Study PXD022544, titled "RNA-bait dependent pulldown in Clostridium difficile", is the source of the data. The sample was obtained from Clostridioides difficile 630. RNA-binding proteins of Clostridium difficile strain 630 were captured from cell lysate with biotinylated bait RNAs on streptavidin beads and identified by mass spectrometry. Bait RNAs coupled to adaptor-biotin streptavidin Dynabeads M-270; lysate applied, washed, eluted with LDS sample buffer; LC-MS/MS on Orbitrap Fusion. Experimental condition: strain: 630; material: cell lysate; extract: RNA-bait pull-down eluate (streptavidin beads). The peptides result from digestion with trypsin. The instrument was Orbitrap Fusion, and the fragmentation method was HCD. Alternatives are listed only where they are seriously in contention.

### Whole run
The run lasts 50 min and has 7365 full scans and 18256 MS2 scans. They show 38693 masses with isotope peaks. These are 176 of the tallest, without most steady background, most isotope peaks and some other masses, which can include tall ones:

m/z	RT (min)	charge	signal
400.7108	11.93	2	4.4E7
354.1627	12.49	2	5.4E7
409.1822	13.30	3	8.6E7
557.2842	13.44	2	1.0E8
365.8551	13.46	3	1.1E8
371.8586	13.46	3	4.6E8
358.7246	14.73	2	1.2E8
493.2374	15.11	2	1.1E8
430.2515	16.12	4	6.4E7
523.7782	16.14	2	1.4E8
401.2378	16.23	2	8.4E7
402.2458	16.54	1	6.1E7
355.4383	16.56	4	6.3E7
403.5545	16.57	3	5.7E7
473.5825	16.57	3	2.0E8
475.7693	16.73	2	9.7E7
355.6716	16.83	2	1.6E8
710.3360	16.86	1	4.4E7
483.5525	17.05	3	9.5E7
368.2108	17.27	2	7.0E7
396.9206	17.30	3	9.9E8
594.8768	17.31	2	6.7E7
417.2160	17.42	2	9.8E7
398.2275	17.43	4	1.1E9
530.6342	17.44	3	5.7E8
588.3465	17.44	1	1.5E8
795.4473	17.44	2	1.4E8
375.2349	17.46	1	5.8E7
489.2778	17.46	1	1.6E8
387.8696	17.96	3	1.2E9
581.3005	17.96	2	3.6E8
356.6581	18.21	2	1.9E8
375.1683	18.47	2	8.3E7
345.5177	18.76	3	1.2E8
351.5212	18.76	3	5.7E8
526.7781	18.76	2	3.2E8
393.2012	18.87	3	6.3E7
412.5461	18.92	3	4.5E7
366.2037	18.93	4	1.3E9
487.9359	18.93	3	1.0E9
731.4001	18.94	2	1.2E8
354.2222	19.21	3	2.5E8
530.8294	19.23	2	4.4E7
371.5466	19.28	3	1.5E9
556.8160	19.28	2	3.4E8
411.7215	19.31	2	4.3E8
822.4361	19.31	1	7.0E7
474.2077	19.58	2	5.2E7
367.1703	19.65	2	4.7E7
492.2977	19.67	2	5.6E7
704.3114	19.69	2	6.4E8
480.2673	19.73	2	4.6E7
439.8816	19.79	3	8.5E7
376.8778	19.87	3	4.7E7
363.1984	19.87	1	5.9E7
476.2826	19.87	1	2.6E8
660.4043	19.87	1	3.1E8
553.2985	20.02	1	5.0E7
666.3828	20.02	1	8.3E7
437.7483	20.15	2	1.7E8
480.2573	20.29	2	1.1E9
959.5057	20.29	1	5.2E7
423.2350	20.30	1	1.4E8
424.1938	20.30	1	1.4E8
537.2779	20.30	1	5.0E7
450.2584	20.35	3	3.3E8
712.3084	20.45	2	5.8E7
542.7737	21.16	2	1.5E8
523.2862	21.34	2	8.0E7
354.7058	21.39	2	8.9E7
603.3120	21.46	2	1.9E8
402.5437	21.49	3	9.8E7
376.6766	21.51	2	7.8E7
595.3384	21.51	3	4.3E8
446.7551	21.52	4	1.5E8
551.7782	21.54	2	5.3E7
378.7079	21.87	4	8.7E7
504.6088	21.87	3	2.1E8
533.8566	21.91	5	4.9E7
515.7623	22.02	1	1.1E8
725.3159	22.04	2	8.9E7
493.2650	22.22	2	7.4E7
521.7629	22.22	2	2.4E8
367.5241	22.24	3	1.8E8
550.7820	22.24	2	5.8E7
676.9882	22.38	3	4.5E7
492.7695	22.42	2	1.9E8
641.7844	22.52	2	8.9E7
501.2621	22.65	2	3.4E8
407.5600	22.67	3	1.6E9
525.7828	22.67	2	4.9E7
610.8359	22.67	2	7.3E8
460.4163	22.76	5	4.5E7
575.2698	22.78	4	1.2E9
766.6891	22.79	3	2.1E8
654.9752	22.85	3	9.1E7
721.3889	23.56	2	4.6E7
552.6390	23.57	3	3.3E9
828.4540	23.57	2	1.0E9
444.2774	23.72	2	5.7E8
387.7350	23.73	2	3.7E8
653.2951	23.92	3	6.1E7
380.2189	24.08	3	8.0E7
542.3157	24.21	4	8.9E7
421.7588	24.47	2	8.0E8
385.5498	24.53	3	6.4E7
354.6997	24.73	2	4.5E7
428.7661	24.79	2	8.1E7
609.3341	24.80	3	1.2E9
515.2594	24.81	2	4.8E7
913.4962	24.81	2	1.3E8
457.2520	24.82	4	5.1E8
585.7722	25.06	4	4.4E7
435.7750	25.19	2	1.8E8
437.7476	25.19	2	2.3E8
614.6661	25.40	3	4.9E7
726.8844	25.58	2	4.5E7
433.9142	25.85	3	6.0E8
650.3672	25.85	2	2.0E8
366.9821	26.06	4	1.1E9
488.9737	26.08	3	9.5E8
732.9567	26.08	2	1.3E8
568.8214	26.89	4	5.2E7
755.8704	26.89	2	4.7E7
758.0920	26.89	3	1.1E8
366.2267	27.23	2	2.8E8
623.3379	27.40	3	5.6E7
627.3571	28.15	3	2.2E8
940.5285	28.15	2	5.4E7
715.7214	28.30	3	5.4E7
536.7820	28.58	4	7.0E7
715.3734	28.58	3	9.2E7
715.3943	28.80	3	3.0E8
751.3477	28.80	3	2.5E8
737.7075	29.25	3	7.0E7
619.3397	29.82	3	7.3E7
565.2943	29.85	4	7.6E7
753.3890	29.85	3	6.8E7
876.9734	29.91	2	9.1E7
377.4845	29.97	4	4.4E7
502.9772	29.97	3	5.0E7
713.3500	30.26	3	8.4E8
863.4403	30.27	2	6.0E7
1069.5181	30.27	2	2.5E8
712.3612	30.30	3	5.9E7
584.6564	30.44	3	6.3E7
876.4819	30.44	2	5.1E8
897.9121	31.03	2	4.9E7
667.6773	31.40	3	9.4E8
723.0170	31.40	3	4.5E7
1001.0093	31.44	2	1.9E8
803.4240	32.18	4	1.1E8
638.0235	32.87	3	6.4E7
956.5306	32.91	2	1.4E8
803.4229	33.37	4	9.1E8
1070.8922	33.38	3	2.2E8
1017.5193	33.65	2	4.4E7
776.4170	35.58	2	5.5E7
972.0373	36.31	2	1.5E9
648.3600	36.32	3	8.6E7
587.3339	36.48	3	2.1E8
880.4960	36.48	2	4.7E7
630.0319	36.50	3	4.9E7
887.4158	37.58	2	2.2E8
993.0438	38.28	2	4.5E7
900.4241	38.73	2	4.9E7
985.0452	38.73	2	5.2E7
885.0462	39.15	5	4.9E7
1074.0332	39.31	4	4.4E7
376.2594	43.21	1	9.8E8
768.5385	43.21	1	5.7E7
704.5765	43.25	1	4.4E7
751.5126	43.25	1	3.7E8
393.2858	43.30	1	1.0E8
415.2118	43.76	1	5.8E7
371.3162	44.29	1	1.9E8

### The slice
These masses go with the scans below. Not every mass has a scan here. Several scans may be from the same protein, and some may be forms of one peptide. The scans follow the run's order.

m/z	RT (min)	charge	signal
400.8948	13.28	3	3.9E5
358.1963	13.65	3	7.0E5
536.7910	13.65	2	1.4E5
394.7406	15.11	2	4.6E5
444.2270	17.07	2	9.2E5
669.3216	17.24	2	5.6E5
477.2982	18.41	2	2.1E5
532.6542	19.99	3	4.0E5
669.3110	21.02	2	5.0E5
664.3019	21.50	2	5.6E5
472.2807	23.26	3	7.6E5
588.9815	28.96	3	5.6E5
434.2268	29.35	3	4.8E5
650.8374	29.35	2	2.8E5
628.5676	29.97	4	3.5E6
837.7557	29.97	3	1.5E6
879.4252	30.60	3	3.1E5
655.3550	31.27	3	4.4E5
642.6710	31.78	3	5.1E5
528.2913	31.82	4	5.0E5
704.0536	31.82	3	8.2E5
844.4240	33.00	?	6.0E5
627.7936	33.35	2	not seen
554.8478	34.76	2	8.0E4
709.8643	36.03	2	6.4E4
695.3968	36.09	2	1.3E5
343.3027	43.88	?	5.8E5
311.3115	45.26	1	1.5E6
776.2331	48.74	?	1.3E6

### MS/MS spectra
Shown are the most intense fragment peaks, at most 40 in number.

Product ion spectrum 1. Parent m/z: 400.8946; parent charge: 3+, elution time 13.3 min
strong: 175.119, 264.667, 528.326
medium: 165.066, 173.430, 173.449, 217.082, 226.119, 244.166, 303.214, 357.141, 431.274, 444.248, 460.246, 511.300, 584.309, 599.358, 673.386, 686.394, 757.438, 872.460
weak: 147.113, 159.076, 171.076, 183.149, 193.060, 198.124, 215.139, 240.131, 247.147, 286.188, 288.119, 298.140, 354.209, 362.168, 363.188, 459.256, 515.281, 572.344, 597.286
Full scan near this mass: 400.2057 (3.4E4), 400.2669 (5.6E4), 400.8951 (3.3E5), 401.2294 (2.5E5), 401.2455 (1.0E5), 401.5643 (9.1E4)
Assignment: KVTDASAPQKR (99%)
Protein: Small ribosomal subunit protein uS12 (rpsL, Q18CF2)
Annotated peaks: 175.119 y1, 303.214 y2, 431.274 y3, 528.326 y4, 264.667 y4++, 599.358 y5, 686.394 y6, 757.438 y7, 872.460 y8, 444.248 b4, 515.281 b5, 286.188 y2-NH3, 511.300 y4-NH3, 584.309 b6-H2O, 159.076 int(AS), 198.124 int(PQ-CO), 217.082 int(TD), 226.119 int(PQ), 288.119 int(TDA)

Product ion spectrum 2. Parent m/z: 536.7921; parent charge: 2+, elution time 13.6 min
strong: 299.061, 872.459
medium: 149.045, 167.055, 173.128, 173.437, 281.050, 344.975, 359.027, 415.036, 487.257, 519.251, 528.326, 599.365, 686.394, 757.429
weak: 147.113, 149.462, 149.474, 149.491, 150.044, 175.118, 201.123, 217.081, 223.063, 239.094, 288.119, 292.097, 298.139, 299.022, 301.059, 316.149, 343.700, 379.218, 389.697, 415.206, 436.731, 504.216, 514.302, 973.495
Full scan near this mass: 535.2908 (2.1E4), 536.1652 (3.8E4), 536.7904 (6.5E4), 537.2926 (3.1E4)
Compared with scan 1, this peptide measures about 128.09 Da lighter. Recurring here: that scan's y1, y4, y5, y6, y7 and y8. Shifted by that mass: scan 1's b4 to 316.149 (b3 here).
Assignment: VTDASAPQKR (99%)
Protein: Small ribosomal subunit protein uS12 (rpsL, Q18CF2)
Annotated peaks: 175.118 y1, 528.326 y4, 599.365 y5, 686.394 y6, 343.700 y6++, 757.429 y7, 379.218 y7++, 872.459 y8, 436.731 y8++, 973.495 y9, 487.257 y9++, 201.123 b2, 316.149 b3, 298.139 b3-H2O, 173.128 a2, 288.119 int(TDA)

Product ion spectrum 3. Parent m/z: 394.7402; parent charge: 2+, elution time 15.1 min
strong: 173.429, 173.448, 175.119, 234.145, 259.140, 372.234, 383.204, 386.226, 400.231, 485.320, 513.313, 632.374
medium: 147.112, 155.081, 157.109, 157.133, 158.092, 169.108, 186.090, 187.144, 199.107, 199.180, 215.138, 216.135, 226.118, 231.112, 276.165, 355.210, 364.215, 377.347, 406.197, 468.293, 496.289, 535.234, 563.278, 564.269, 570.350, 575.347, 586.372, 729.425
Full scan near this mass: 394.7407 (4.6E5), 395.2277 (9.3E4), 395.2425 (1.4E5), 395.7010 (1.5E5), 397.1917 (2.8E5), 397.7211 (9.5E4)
Assignment: RGSVITR (99%)
Protein: Formate dehydrogenase-H (Selenocysteine) (fdhF, Q180G2)
Annotated peaks: 175.119 y1, 276.165 y2, 575.347 y5, 632.374 y6, 400.231 b4, 513.313 b5, 157.109 y1-H2O, 158.092 y1-NH3, 259.140 y2-NH3, 383.204 b4-NH3, 496.289 b5-NH3, 372.234 a4, 485.320 a5, 386.226 parent-NH3++, 187.144 int(IT-CO), 215.138 int(IT)

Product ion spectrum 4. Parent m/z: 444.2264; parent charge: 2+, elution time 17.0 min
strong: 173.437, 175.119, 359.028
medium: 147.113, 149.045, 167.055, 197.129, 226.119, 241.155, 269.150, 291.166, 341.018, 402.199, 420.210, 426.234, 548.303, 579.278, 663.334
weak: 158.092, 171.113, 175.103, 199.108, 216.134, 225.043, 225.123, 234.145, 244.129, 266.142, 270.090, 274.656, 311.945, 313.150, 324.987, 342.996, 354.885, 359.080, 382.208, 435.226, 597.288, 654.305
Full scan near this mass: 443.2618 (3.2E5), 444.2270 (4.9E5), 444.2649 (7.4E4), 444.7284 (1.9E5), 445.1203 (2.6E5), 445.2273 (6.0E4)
Assignment: [Gln->pyro-Glu]-QLDKEGSK (99%)
Protein: Oxidoreductase (CD630_16230, Q186H7)
Annotated peaks: 147.113 y1, 234.145 y2, 291.166 y3, 420.210 y4, 548.303 y5, 274.656 y5++, 663.334 y6, 225.123 b2, 597.288 b5, 654.305 b6, 216.134 y2-H2O, 402.199 y4-H2O, 266.142 y5-NH3++, 579.278 b5-H2O, 197.129 a2, 435.226 parent-H2O++

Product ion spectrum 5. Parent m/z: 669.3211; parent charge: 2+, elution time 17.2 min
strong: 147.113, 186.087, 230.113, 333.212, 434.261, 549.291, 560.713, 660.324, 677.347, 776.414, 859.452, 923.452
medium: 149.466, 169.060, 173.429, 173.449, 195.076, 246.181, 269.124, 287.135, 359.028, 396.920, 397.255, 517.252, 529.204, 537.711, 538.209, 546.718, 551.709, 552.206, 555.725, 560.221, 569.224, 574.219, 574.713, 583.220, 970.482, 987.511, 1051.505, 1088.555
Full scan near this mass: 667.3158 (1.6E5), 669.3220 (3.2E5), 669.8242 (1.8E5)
Assignment: ANTQM[Oxidation]VQDTSVK (99%)
Protein: Oxidoreductase (CD630_16230, Q186H7)
Annotated peaks: 147.113 y1, 246.181 y2, 333.212 y3, 434.261 y4, 549.291 y5, 677.347 y6, 776.414 y7, 923.452 y8, 1051.505 y9, 186.087 b2, 287.135 b3, 859.452 y8-CH4SO, 987.511 y9-CH4SO, 517.252 y9-H2O++, 1088.555 y10-CH4SO, 169.060 b2-NH3, 269.124 b3-H2O, 230.113 int(TQ)

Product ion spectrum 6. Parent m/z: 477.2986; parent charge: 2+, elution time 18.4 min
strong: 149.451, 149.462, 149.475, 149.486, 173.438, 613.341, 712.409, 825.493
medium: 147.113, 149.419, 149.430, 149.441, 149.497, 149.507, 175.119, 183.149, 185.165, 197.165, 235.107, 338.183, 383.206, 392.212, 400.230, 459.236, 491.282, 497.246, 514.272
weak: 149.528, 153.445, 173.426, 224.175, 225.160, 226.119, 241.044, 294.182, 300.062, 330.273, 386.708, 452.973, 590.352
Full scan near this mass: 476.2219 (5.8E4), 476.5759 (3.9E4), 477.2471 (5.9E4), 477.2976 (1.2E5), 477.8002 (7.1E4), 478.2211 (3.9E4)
Assignment: KLVVNPQR (99%)
Protein: Phenylalanine--tRNA ligase beta subunit (pheT, Q189P6)
Annotated peaks: 175.119 y1, 400.230 y3, 514.272 y4, 613.341 y5, 712.409 y6, 825.493 y7, 383.206 y3-NH3, 497.246 y4-NH3, 224.175 b2-H2O, 225.160 b2-NH3

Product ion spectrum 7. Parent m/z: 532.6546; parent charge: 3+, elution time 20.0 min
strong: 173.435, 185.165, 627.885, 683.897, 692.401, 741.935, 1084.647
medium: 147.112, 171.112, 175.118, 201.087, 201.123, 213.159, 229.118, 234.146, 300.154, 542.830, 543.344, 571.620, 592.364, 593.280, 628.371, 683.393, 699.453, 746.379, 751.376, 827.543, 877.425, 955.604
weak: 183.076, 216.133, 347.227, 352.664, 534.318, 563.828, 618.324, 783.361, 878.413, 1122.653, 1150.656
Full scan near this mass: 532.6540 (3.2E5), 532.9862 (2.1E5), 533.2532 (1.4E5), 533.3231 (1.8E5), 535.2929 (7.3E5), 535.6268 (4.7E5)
Assignment: IVEAVEQKRPVISK (99%)
Protein: Electron transfer protein (prdC, Q17ZZ2)
Annotated peaks: 147.112 y1, 234.146 y2, 347.227 y3, 543.344 y5, 699.453 y6, 827.543 y7, 955.604 y8, 1084.647 y9, 542.830 y9++, 592.364 y10++, 627.885 y11++, 692.401 y12++, 741.935 y13++, 213.159 b2, 1150.656 b10, 216.133 y2-H2O, 534.318 y9-NH3++, 683.393 y12-H2O++, 683.897 y12-NH3++, 185.165 a2, 171.112 int(AV), 183.076 int(EA-H2O), 201.087 int(EA), 201.123 int(IS), 229.118 int(VE), 300.154 int(VEA)

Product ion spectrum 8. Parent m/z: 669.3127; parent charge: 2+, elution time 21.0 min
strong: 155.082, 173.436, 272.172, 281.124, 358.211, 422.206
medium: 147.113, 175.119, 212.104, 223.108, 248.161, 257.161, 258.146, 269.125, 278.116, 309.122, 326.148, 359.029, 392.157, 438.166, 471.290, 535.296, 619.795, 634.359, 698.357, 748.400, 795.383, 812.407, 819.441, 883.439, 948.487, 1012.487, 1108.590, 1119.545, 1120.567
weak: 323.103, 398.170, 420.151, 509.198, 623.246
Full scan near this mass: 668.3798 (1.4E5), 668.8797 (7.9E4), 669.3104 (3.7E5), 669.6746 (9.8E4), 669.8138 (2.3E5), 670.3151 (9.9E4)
Assignment: GPGNEANYIM[Oxidation]QK (99%)
Protein: Formate dehydrogenase-H (Selenocysteine) (fdhF, Q180G2)
Annotated peaks: 147.113 y1, 422.206 y3, 535.296 y4, 698.357 y5, 812.407 y6, 883.439 y7, 1012.487 y8, 155.082 b2, 212.104 b3, 326.148 b4, 257.161 y2-H2O, 258.146 y2-NH3, 358.211 y3-CH4SO, 634.359 y5-CH4SO, 748.400 y6-CH4SO, 795.383 y6-NH3, 819.441 y7-CH4SO, 948.487 y8-CH4SO, 1119.545 y10-CH4SO, 309.122 b4-NH3, 438.166 b5-NH3, 509.198 b6-NH3, 623.246 b7-NH3, 269.125 int(PGN), 398.170 int(PGNE)

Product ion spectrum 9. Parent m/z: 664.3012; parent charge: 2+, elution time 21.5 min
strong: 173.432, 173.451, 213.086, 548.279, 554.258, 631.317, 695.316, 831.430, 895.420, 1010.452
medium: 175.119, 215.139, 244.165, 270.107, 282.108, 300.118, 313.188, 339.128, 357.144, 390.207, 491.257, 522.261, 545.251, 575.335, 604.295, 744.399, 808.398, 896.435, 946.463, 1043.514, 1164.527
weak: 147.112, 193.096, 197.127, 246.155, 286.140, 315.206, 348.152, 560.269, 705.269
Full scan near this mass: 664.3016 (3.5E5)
Assignment: YGPDSIM[Oxidation]GTGSAR (99%)
Protein: Formate dehydrogenase-H (Selenocysteine) (fdhF, Q180G2)
Annotated peaks: 175.119 y1, 246.155 y2, 390.207 y4, 491.257 y5, 548.279 y6, 695.316 y7, 808.398 y8, 895.420 y9, 1010.452 y10, 554.258 y11++, 1164.527 y12, 631.317 y7-CH4SO, 744.399 y8-CH4SO, 831.430 y9-CH4SO, 946.463 y10-CH4SO, 1043.514 y11-CH4SO, 522.261 y11-CH4SO++, 545.251 y11-H2O++, 193.096 a2, 270.107 int(GPD), 282.108 int(PDS-H2O), 300.118 int(PDS)

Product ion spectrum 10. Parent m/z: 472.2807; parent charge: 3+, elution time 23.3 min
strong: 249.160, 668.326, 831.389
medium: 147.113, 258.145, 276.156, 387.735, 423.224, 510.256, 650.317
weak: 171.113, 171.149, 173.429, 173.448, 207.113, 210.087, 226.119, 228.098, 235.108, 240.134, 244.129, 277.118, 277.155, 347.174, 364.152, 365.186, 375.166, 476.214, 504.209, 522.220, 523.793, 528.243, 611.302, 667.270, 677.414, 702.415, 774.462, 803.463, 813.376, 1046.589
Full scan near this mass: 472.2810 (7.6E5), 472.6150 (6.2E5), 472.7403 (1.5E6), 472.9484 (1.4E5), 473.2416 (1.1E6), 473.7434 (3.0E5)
Assignment: GIVVDKTLQTNVK (90%)
Protein: Oxidoreductase (CD630_16230, Q186H7)
Annotated peaks: 147.113 y1, 702.415 y6, 803.463 y7, 1046.589 y9, 523.793 y9++, 171.113 b2

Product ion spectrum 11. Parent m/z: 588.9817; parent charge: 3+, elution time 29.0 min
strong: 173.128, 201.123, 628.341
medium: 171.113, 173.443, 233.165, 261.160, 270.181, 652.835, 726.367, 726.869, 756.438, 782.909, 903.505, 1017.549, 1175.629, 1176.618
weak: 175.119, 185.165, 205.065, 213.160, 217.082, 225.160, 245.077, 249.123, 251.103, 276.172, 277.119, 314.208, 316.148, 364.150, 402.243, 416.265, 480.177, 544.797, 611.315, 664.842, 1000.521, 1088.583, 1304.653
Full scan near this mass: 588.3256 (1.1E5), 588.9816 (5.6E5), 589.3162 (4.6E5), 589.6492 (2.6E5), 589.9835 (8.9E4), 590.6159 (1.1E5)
Assignment: TVLFESANFKPENIR (99%)
Protein: Phenylalanine--tRNA ligase beta subunit (pheT, Q189P6)
Annotated peaks: 175.119 y1, 402.243 y3, 628.341 y5, 756.438 y6, 903.505 y7, 1017.549 y8, 1088.583 y9, 544.797 y9++, 1175.629 y10, 1304.653 y11, 652.835 y11++, 726.367 y12++, 782.909 y13++, 201.123 b2, 314.208 b3, 611.315 y5-NH3, 1000.521 y8-NH3, 173.128 a2, 185.165 int(VL-CO), 213.160 int(VL), 217.082 int(ES), 233.165 int(LF-CO), 249.123 int(FE-CO), 261.160 int(LF), 276.172 int(FK), 277.119 int(FE), 364.150 int(FES), 726.869 y12++ isotope

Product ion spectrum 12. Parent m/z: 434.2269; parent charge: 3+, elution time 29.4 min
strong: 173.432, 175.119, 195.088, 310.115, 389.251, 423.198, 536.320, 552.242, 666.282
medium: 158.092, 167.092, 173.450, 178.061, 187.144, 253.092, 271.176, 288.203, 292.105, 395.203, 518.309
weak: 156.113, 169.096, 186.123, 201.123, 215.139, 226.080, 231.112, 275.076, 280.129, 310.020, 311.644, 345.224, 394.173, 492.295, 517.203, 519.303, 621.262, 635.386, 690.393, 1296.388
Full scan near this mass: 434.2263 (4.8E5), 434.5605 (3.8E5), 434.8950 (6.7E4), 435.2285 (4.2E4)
Assignment: GHDLENVFTLR (99%)
Protein: Oxidoreductase (CD630_16230, Q186H7)
Annotated peaks: 175.119 y1, 288.203 y2, 389.251 y3, 536.320 y4, 635.386 y5, 195.088 b2, 310.115 b3, 423.198 b4, 552.242 b5, 666.282 b6, 158.092 y1-NH3, 271.176 y2-NH3, 186.123 y3-H2O++, 518.309 y4-H2O, 292.105 b3-H2O, 167.092 a2, 395.203 a4, 187.144 int(TL-CO), 215.139 int(TL), 253.092 int(HD)

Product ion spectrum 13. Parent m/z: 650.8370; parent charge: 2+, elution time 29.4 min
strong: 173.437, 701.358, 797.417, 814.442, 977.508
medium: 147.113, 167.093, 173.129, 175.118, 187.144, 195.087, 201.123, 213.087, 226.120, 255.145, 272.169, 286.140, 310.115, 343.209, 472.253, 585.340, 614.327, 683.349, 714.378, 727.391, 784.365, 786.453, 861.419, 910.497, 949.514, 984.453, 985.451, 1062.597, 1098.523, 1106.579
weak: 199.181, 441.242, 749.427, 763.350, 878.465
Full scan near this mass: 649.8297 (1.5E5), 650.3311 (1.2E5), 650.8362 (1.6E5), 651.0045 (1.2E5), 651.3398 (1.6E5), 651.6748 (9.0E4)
Same neutral mass as scan 12, in a different charge state and at about the same time. Shared peaks include that scan's b2, b3 and y1.
Assignment: GHDLENVFTLR (90%)
Protein: Oxidoreductase (CD630_16230, Q186H7)
Annotated peaks: 175.118 y1, 749.427 y6, 878.465 y7, 1106.579 y9, 195.087 b2, 310.115 b3, 167.093 a2

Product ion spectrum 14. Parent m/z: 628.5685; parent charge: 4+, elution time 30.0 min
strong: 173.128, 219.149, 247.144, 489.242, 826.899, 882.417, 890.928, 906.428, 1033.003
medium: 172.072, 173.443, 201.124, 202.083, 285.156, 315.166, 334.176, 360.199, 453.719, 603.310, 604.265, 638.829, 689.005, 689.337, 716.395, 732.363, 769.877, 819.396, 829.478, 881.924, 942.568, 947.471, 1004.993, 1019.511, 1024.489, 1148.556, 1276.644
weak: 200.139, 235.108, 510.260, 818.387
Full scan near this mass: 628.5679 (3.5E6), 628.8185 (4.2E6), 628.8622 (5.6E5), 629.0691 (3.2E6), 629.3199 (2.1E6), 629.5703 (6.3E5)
Assignment: VFSIGNIQNFDKEISSKDEGQR (99%)
Protein: Oxidoreductase (CD630_16230, Q186H7)
Annotated peaks: 360.199 y3, 489.242 y4, 604.265 y5, 732.363 y6, 819.396 y7, 906.428 y8, 453.719 y8++, 1019.511 y9, 510.260 y9++, 1148.556 y10, 1276.644 y11, 638.829 y11++, 769.877 y13++, 826.899 y14++, 890.928 y15++, 947.471 y16++, 1033.003 y18++, 689.005 y18+++, 247.144 b2, 334.176 b3, 818.387 y14-NH3++, 882.417 y15-NH3++, 1024.489 y18-NH3++, 219.149 a2, 172.072 int(GN), 173.128 int(SI-CO), 201.124 int(SI), 235.108 int(FS), 285.156 int(IGN), 689.337 y18+++ isotope

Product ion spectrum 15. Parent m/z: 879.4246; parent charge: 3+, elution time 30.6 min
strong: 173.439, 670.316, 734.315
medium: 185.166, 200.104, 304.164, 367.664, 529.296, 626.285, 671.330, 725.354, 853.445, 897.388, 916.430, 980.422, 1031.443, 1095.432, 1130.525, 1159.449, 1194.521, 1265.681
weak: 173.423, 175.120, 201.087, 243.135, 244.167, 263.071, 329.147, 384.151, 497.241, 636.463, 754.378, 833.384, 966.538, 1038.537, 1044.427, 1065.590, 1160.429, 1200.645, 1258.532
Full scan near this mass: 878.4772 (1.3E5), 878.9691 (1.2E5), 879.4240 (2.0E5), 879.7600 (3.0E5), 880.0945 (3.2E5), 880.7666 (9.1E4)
Assignment: VIKPGDNIEVAELVDM[Oxidation]YPM[Oxidation]GEER (90%)
Protein: Electron transfer protein (prdC, Q17ZZ2)
Annotated peaks: 175.120 y1, 304.164 y2, 734.315 y6, 367.664 y6++, 897.388 y7, 1044.427 y8, 1159.449 y9, 1258.532 y10, 966.538 b9, 1065.590 b10, 1265.681 b12, 833.384 y7-CH4SO, 980.422 y8-CH4SO, 1194.521 y10-CH4SO, 185.166 a2, 497.241 int(PGDNI), 626.285 int(PGDNIE)

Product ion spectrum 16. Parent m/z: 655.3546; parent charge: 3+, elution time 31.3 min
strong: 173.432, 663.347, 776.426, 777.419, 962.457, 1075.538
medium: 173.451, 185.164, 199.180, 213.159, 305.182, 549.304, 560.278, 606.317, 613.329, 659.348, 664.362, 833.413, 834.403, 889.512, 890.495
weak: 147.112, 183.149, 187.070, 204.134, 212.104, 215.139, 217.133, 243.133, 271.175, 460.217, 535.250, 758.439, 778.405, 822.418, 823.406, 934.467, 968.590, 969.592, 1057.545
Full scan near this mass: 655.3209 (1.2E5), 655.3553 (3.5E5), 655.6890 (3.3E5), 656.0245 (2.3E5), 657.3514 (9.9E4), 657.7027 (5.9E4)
Assignment: AGGIKGEYGEIILGGPFTGK (99%)
Protein: Electron transfer protein (prdC, Q17ZZ2)
Annotated peaks: 147.112 y1, 204.134 y2, 305.182 y3, 549.304 y5, 606.317 y6, 663.347 y7, 776.426 y8, 889.512 y9, 613.329 b7, 833.413 b9, 962.457 b10, 1075.538 b11, 934.467 a10, 187.070 int(GE), 212.104 int(GGP), 215.139 int(EI-CO), 243.133 int(EI)

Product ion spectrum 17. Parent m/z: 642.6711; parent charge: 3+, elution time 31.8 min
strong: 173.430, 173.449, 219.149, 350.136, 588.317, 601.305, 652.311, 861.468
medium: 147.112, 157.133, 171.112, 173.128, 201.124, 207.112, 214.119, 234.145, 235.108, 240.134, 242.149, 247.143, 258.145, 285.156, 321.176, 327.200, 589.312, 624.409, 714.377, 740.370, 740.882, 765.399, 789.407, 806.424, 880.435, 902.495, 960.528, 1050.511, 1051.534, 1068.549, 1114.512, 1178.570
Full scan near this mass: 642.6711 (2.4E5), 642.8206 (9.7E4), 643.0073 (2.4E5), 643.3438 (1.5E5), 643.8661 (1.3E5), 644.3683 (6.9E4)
Against scan 14, this peptide measures about 585.25 Da lighter. Shared peaks include scan 14's b2. Shifted by that mass, divided by the ion's charge: that scan's y6 to 147.112 (y1 here), y7 to 234.145 (y2 here), y8 to 321.176 (y3 here), y18++ to 740.370 (y13++ here).
Assignment: VFSIGNIQNFDKEISSK (90%)
Protein: Oxidoreductase (CD630_16230, Q186H7)
Annotated peaks: 147.112 y1, 234.145 y2, 321.176 y3, 806.424 y7, 740.370 y13++, 247.143 b2, 1050.511 y9-NH3, 1178.570 y10-NH3, 714.377 b7-NH3, 219.149 a2, 240.134 int(SIG-H2O), 258.145 int(SIG), 285.156 int(IGN)

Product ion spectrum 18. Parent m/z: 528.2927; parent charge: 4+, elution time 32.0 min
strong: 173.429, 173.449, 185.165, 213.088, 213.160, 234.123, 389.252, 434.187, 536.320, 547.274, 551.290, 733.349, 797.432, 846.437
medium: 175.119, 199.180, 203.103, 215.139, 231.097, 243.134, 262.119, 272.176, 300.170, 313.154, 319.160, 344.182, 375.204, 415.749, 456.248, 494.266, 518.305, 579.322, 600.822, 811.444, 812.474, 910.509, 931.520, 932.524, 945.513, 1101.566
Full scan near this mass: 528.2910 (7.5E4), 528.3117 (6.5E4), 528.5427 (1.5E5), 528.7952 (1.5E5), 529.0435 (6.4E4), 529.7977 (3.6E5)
Relative to scan 12, the neutral mass is about 809.48 Da heavier. Shared peaks include scan 12's y1, y3 and y4.
Assignment: NFIPPIKGHDLENVFTLR (90%)
Protein: Oxidoreductase (CD630_16230, Q186H7)
Annotated peaks: 175.119 y1, 389.252 y3, 536.320 y4, 579.322 y15+++, 262.119 b2, 375.204 b3, 518.305 y4-H2O, 811.444 y14-NH3++, 234.123 a2, 456.248 int(LENV)

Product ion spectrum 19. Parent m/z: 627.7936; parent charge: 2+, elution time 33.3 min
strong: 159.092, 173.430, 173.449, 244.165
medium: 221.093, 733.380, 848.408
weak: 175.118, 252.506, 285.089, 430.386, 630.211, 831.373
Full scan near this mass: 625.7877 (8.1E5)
Assignment: YGWDFLNDPK (90%)
Protein: Formate dehydrogenase-H (Selenocysteine) (fdhF, Q180G2)
Annotated peaks: 244.165 y2, 733.380 y6, 848.408 y7, 221.093 b2, 831.373 y7-NH3, 159.092 imm W

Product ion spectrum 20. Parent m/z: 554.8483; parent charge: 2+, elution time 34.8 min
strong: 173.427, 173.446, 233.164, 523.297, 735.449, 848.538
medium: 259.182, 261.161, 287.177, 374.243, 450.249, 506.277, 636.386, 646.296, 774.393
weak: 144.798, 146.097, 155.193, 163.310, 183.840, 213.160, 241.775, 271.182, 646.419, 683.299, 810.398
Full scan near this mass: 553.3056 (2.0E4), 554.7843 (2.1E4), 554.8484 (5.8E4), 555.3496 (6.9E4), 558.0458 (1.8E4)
Assignment: FIIVLPGPPR (90%)
Protein: Putative competence-damage inducible protein (cinA, Q18BS8)
Annotated peaks: 523.297 y5, 636.386 y6, 735.449 y7, 848.538 y8, 261.161 b2, 374.243 b3, 506.277 y5-NH3, 233.164 a2, 213.160 int(IV)

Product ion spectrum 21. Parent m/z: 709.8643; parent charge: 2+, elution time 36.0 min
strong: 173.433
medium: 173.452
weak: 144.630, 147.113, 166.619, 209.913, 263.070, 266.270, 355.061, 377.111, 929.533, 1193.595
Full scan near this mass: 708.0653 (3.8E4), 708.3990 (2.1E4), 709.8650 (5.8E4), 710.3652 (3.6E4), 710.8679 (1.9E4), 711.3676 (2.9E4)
Assignment: M[Oxidation]DNLLNELEALK (90%)
Protein: Isochorismatase (CD630_14010, Q18BR6)
Annotated peaks: 147.113 y1, 929.533 y8, 263.070 b2, 377.111 b3

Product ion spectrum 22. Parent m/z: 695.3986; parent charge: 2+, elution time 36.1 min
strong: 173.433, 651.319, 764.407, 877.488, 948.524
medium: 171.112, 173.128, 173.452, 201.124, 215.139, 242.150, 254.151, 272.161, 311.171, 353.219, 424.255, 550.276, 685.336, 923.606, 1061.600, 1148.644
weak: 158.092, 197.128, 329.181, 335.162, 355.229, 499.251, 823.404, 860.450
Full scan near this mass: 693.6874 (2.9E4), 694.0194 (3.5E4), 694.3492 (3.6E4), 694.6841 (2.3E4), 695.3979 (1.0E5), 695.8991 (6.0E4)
Assignment: GLASIALLTGNFGR (99%)
Protein: Formate dehydrogenase-H (Selenocysteine) (fdhF, Q180G2)
Annotated peaks: 550.276 y5, 651.319 y6, 764.407 y7, 877.488 y8, 948.524 y9, 1061.600 y10, 1148.644 y11, 171.112 b2, 242.150 b3, 329.181 b4, 158.092 y1-NH3, 860.450 y8-NH3, 311.171 b4-H2O, 424.255 b5-H2O, 173.128 int(SI-CO), 197.128 int(LT-H2O), 201.124 int(SI), 215.139 int(LT), 254.151 int(LAS-H2O), 272.161 int(LAS)

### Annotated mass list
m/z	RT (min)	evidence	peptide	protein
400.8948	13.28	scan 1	KVTDASAPQKR	rpsL
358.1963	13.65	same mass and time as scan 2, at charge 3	VTDASAPQKR	rpsL
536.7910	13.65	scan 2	VTDASAPQKR	rpsL
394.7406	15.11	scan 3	RGSVITR	fdhF
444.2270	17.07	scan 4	[Gln->pyro-Glu]-QLDKEGSK	Oxidoreductase (Q186H7)
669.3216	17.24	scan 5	ANTQM[Oxidation]VQDTSVK	Oxidoreductase (Q186H7)
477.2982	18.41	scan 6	KLVVNPQR	pheT
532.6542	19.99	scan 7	IVEAVEQKRPVISK	prdC
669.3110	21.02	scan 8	GPGNEANYIM[Oxidation]QK	fdhF
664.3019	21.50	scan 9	YGPDSIM[Oxidation]GTGSAR	fdhF
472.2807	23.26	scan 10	GIVVDKTLQTNVK	Oxidoreductase (Q186H7)
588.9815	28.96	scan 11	TVLFESANFKPENIR	pheT
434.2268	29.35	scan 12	GHDLENVFTLR	Oxidoreductase (Q186H7)
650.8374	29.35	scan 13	GHDLENVFTLR	Oxidoreductase (Q186H7)
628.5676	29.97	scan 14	VFSIGNIQNFDKEISSKDEGQR	Oxidoreductase (Q186H7)
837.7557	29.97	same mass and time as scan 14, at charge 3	VFSIGNIQNFDKEISSKDEGQR	Oxidoreductase (Q186H7)
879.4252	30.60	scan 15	VIKPGDNIEVAELVDM[Oxidation]YPM[Oxidation]GEER	prdC
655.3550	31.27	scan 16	AGGIKGEYGEIILGGPFTGK	prdC
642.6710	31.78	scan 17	VFSIGNIQNFDKEISSK	Oxidoreductase (Q186H7)
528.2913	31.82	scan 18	NFIPPIKGHDLENVFTLR	Oxidoreductase (Q186H7)
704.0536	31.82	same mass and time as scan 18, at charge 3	NFIPPIKGHDLENVFTLR	Oxidoreductase (Q186H7)
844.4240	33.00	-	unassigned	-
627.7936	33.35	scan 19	YGWDFLNDPK	fdhF
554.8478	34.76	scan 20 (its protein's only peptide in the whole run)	FIIVLPGPPR	cinA (rests on one peptide)
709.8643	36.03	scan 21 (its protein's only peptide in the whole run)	M[Oxidation]DNLLNELEALK	Isochorismatase (Q18BR6) (rests on one peptide)
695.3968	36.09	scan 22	GLASIALLTGNFGR	fdhF
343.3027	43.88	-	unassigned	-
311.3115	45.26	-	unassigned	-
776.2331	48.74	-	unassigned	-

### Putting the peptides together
- Scans 1 and 2: 2 peptides of Small ribosomal subunit protein uS12 (rpsL, Q18CF2). These scans cover residues 34-44 of its 140 residues.
- Scans 3, 8, 9, 19 and 22: 5 peptides of Formate dehydrogenase-H (Selenocysteine) (fdhF, Q180G2). These scans cover residues 48-57, 97-121, 310-323 and 632-638 of its 714 residues.
- Scans 4, 5, 10, 12, 13, 14, 17 and 18: 7 peptides of Oxidoreductase (CD630_16230, Q186H7). These scans cover residues 563-580, 634-641, 693-704, 708-720 and 776-797 of its 843 residues.
- Scans 6 and 11: 2 peptides of Phenylalanine--tRNA ligase beta subunit (pheT, Q189P6). These scans cover residues 337-351 and 411-418 of its 797 residues.
- Scans 7, 15 and 16: 3 peptides of Electron transfer protein (prdC, Q17ZZ2). These scans cover residues 170-192, 225-238 and 271-290 of its 437 residues.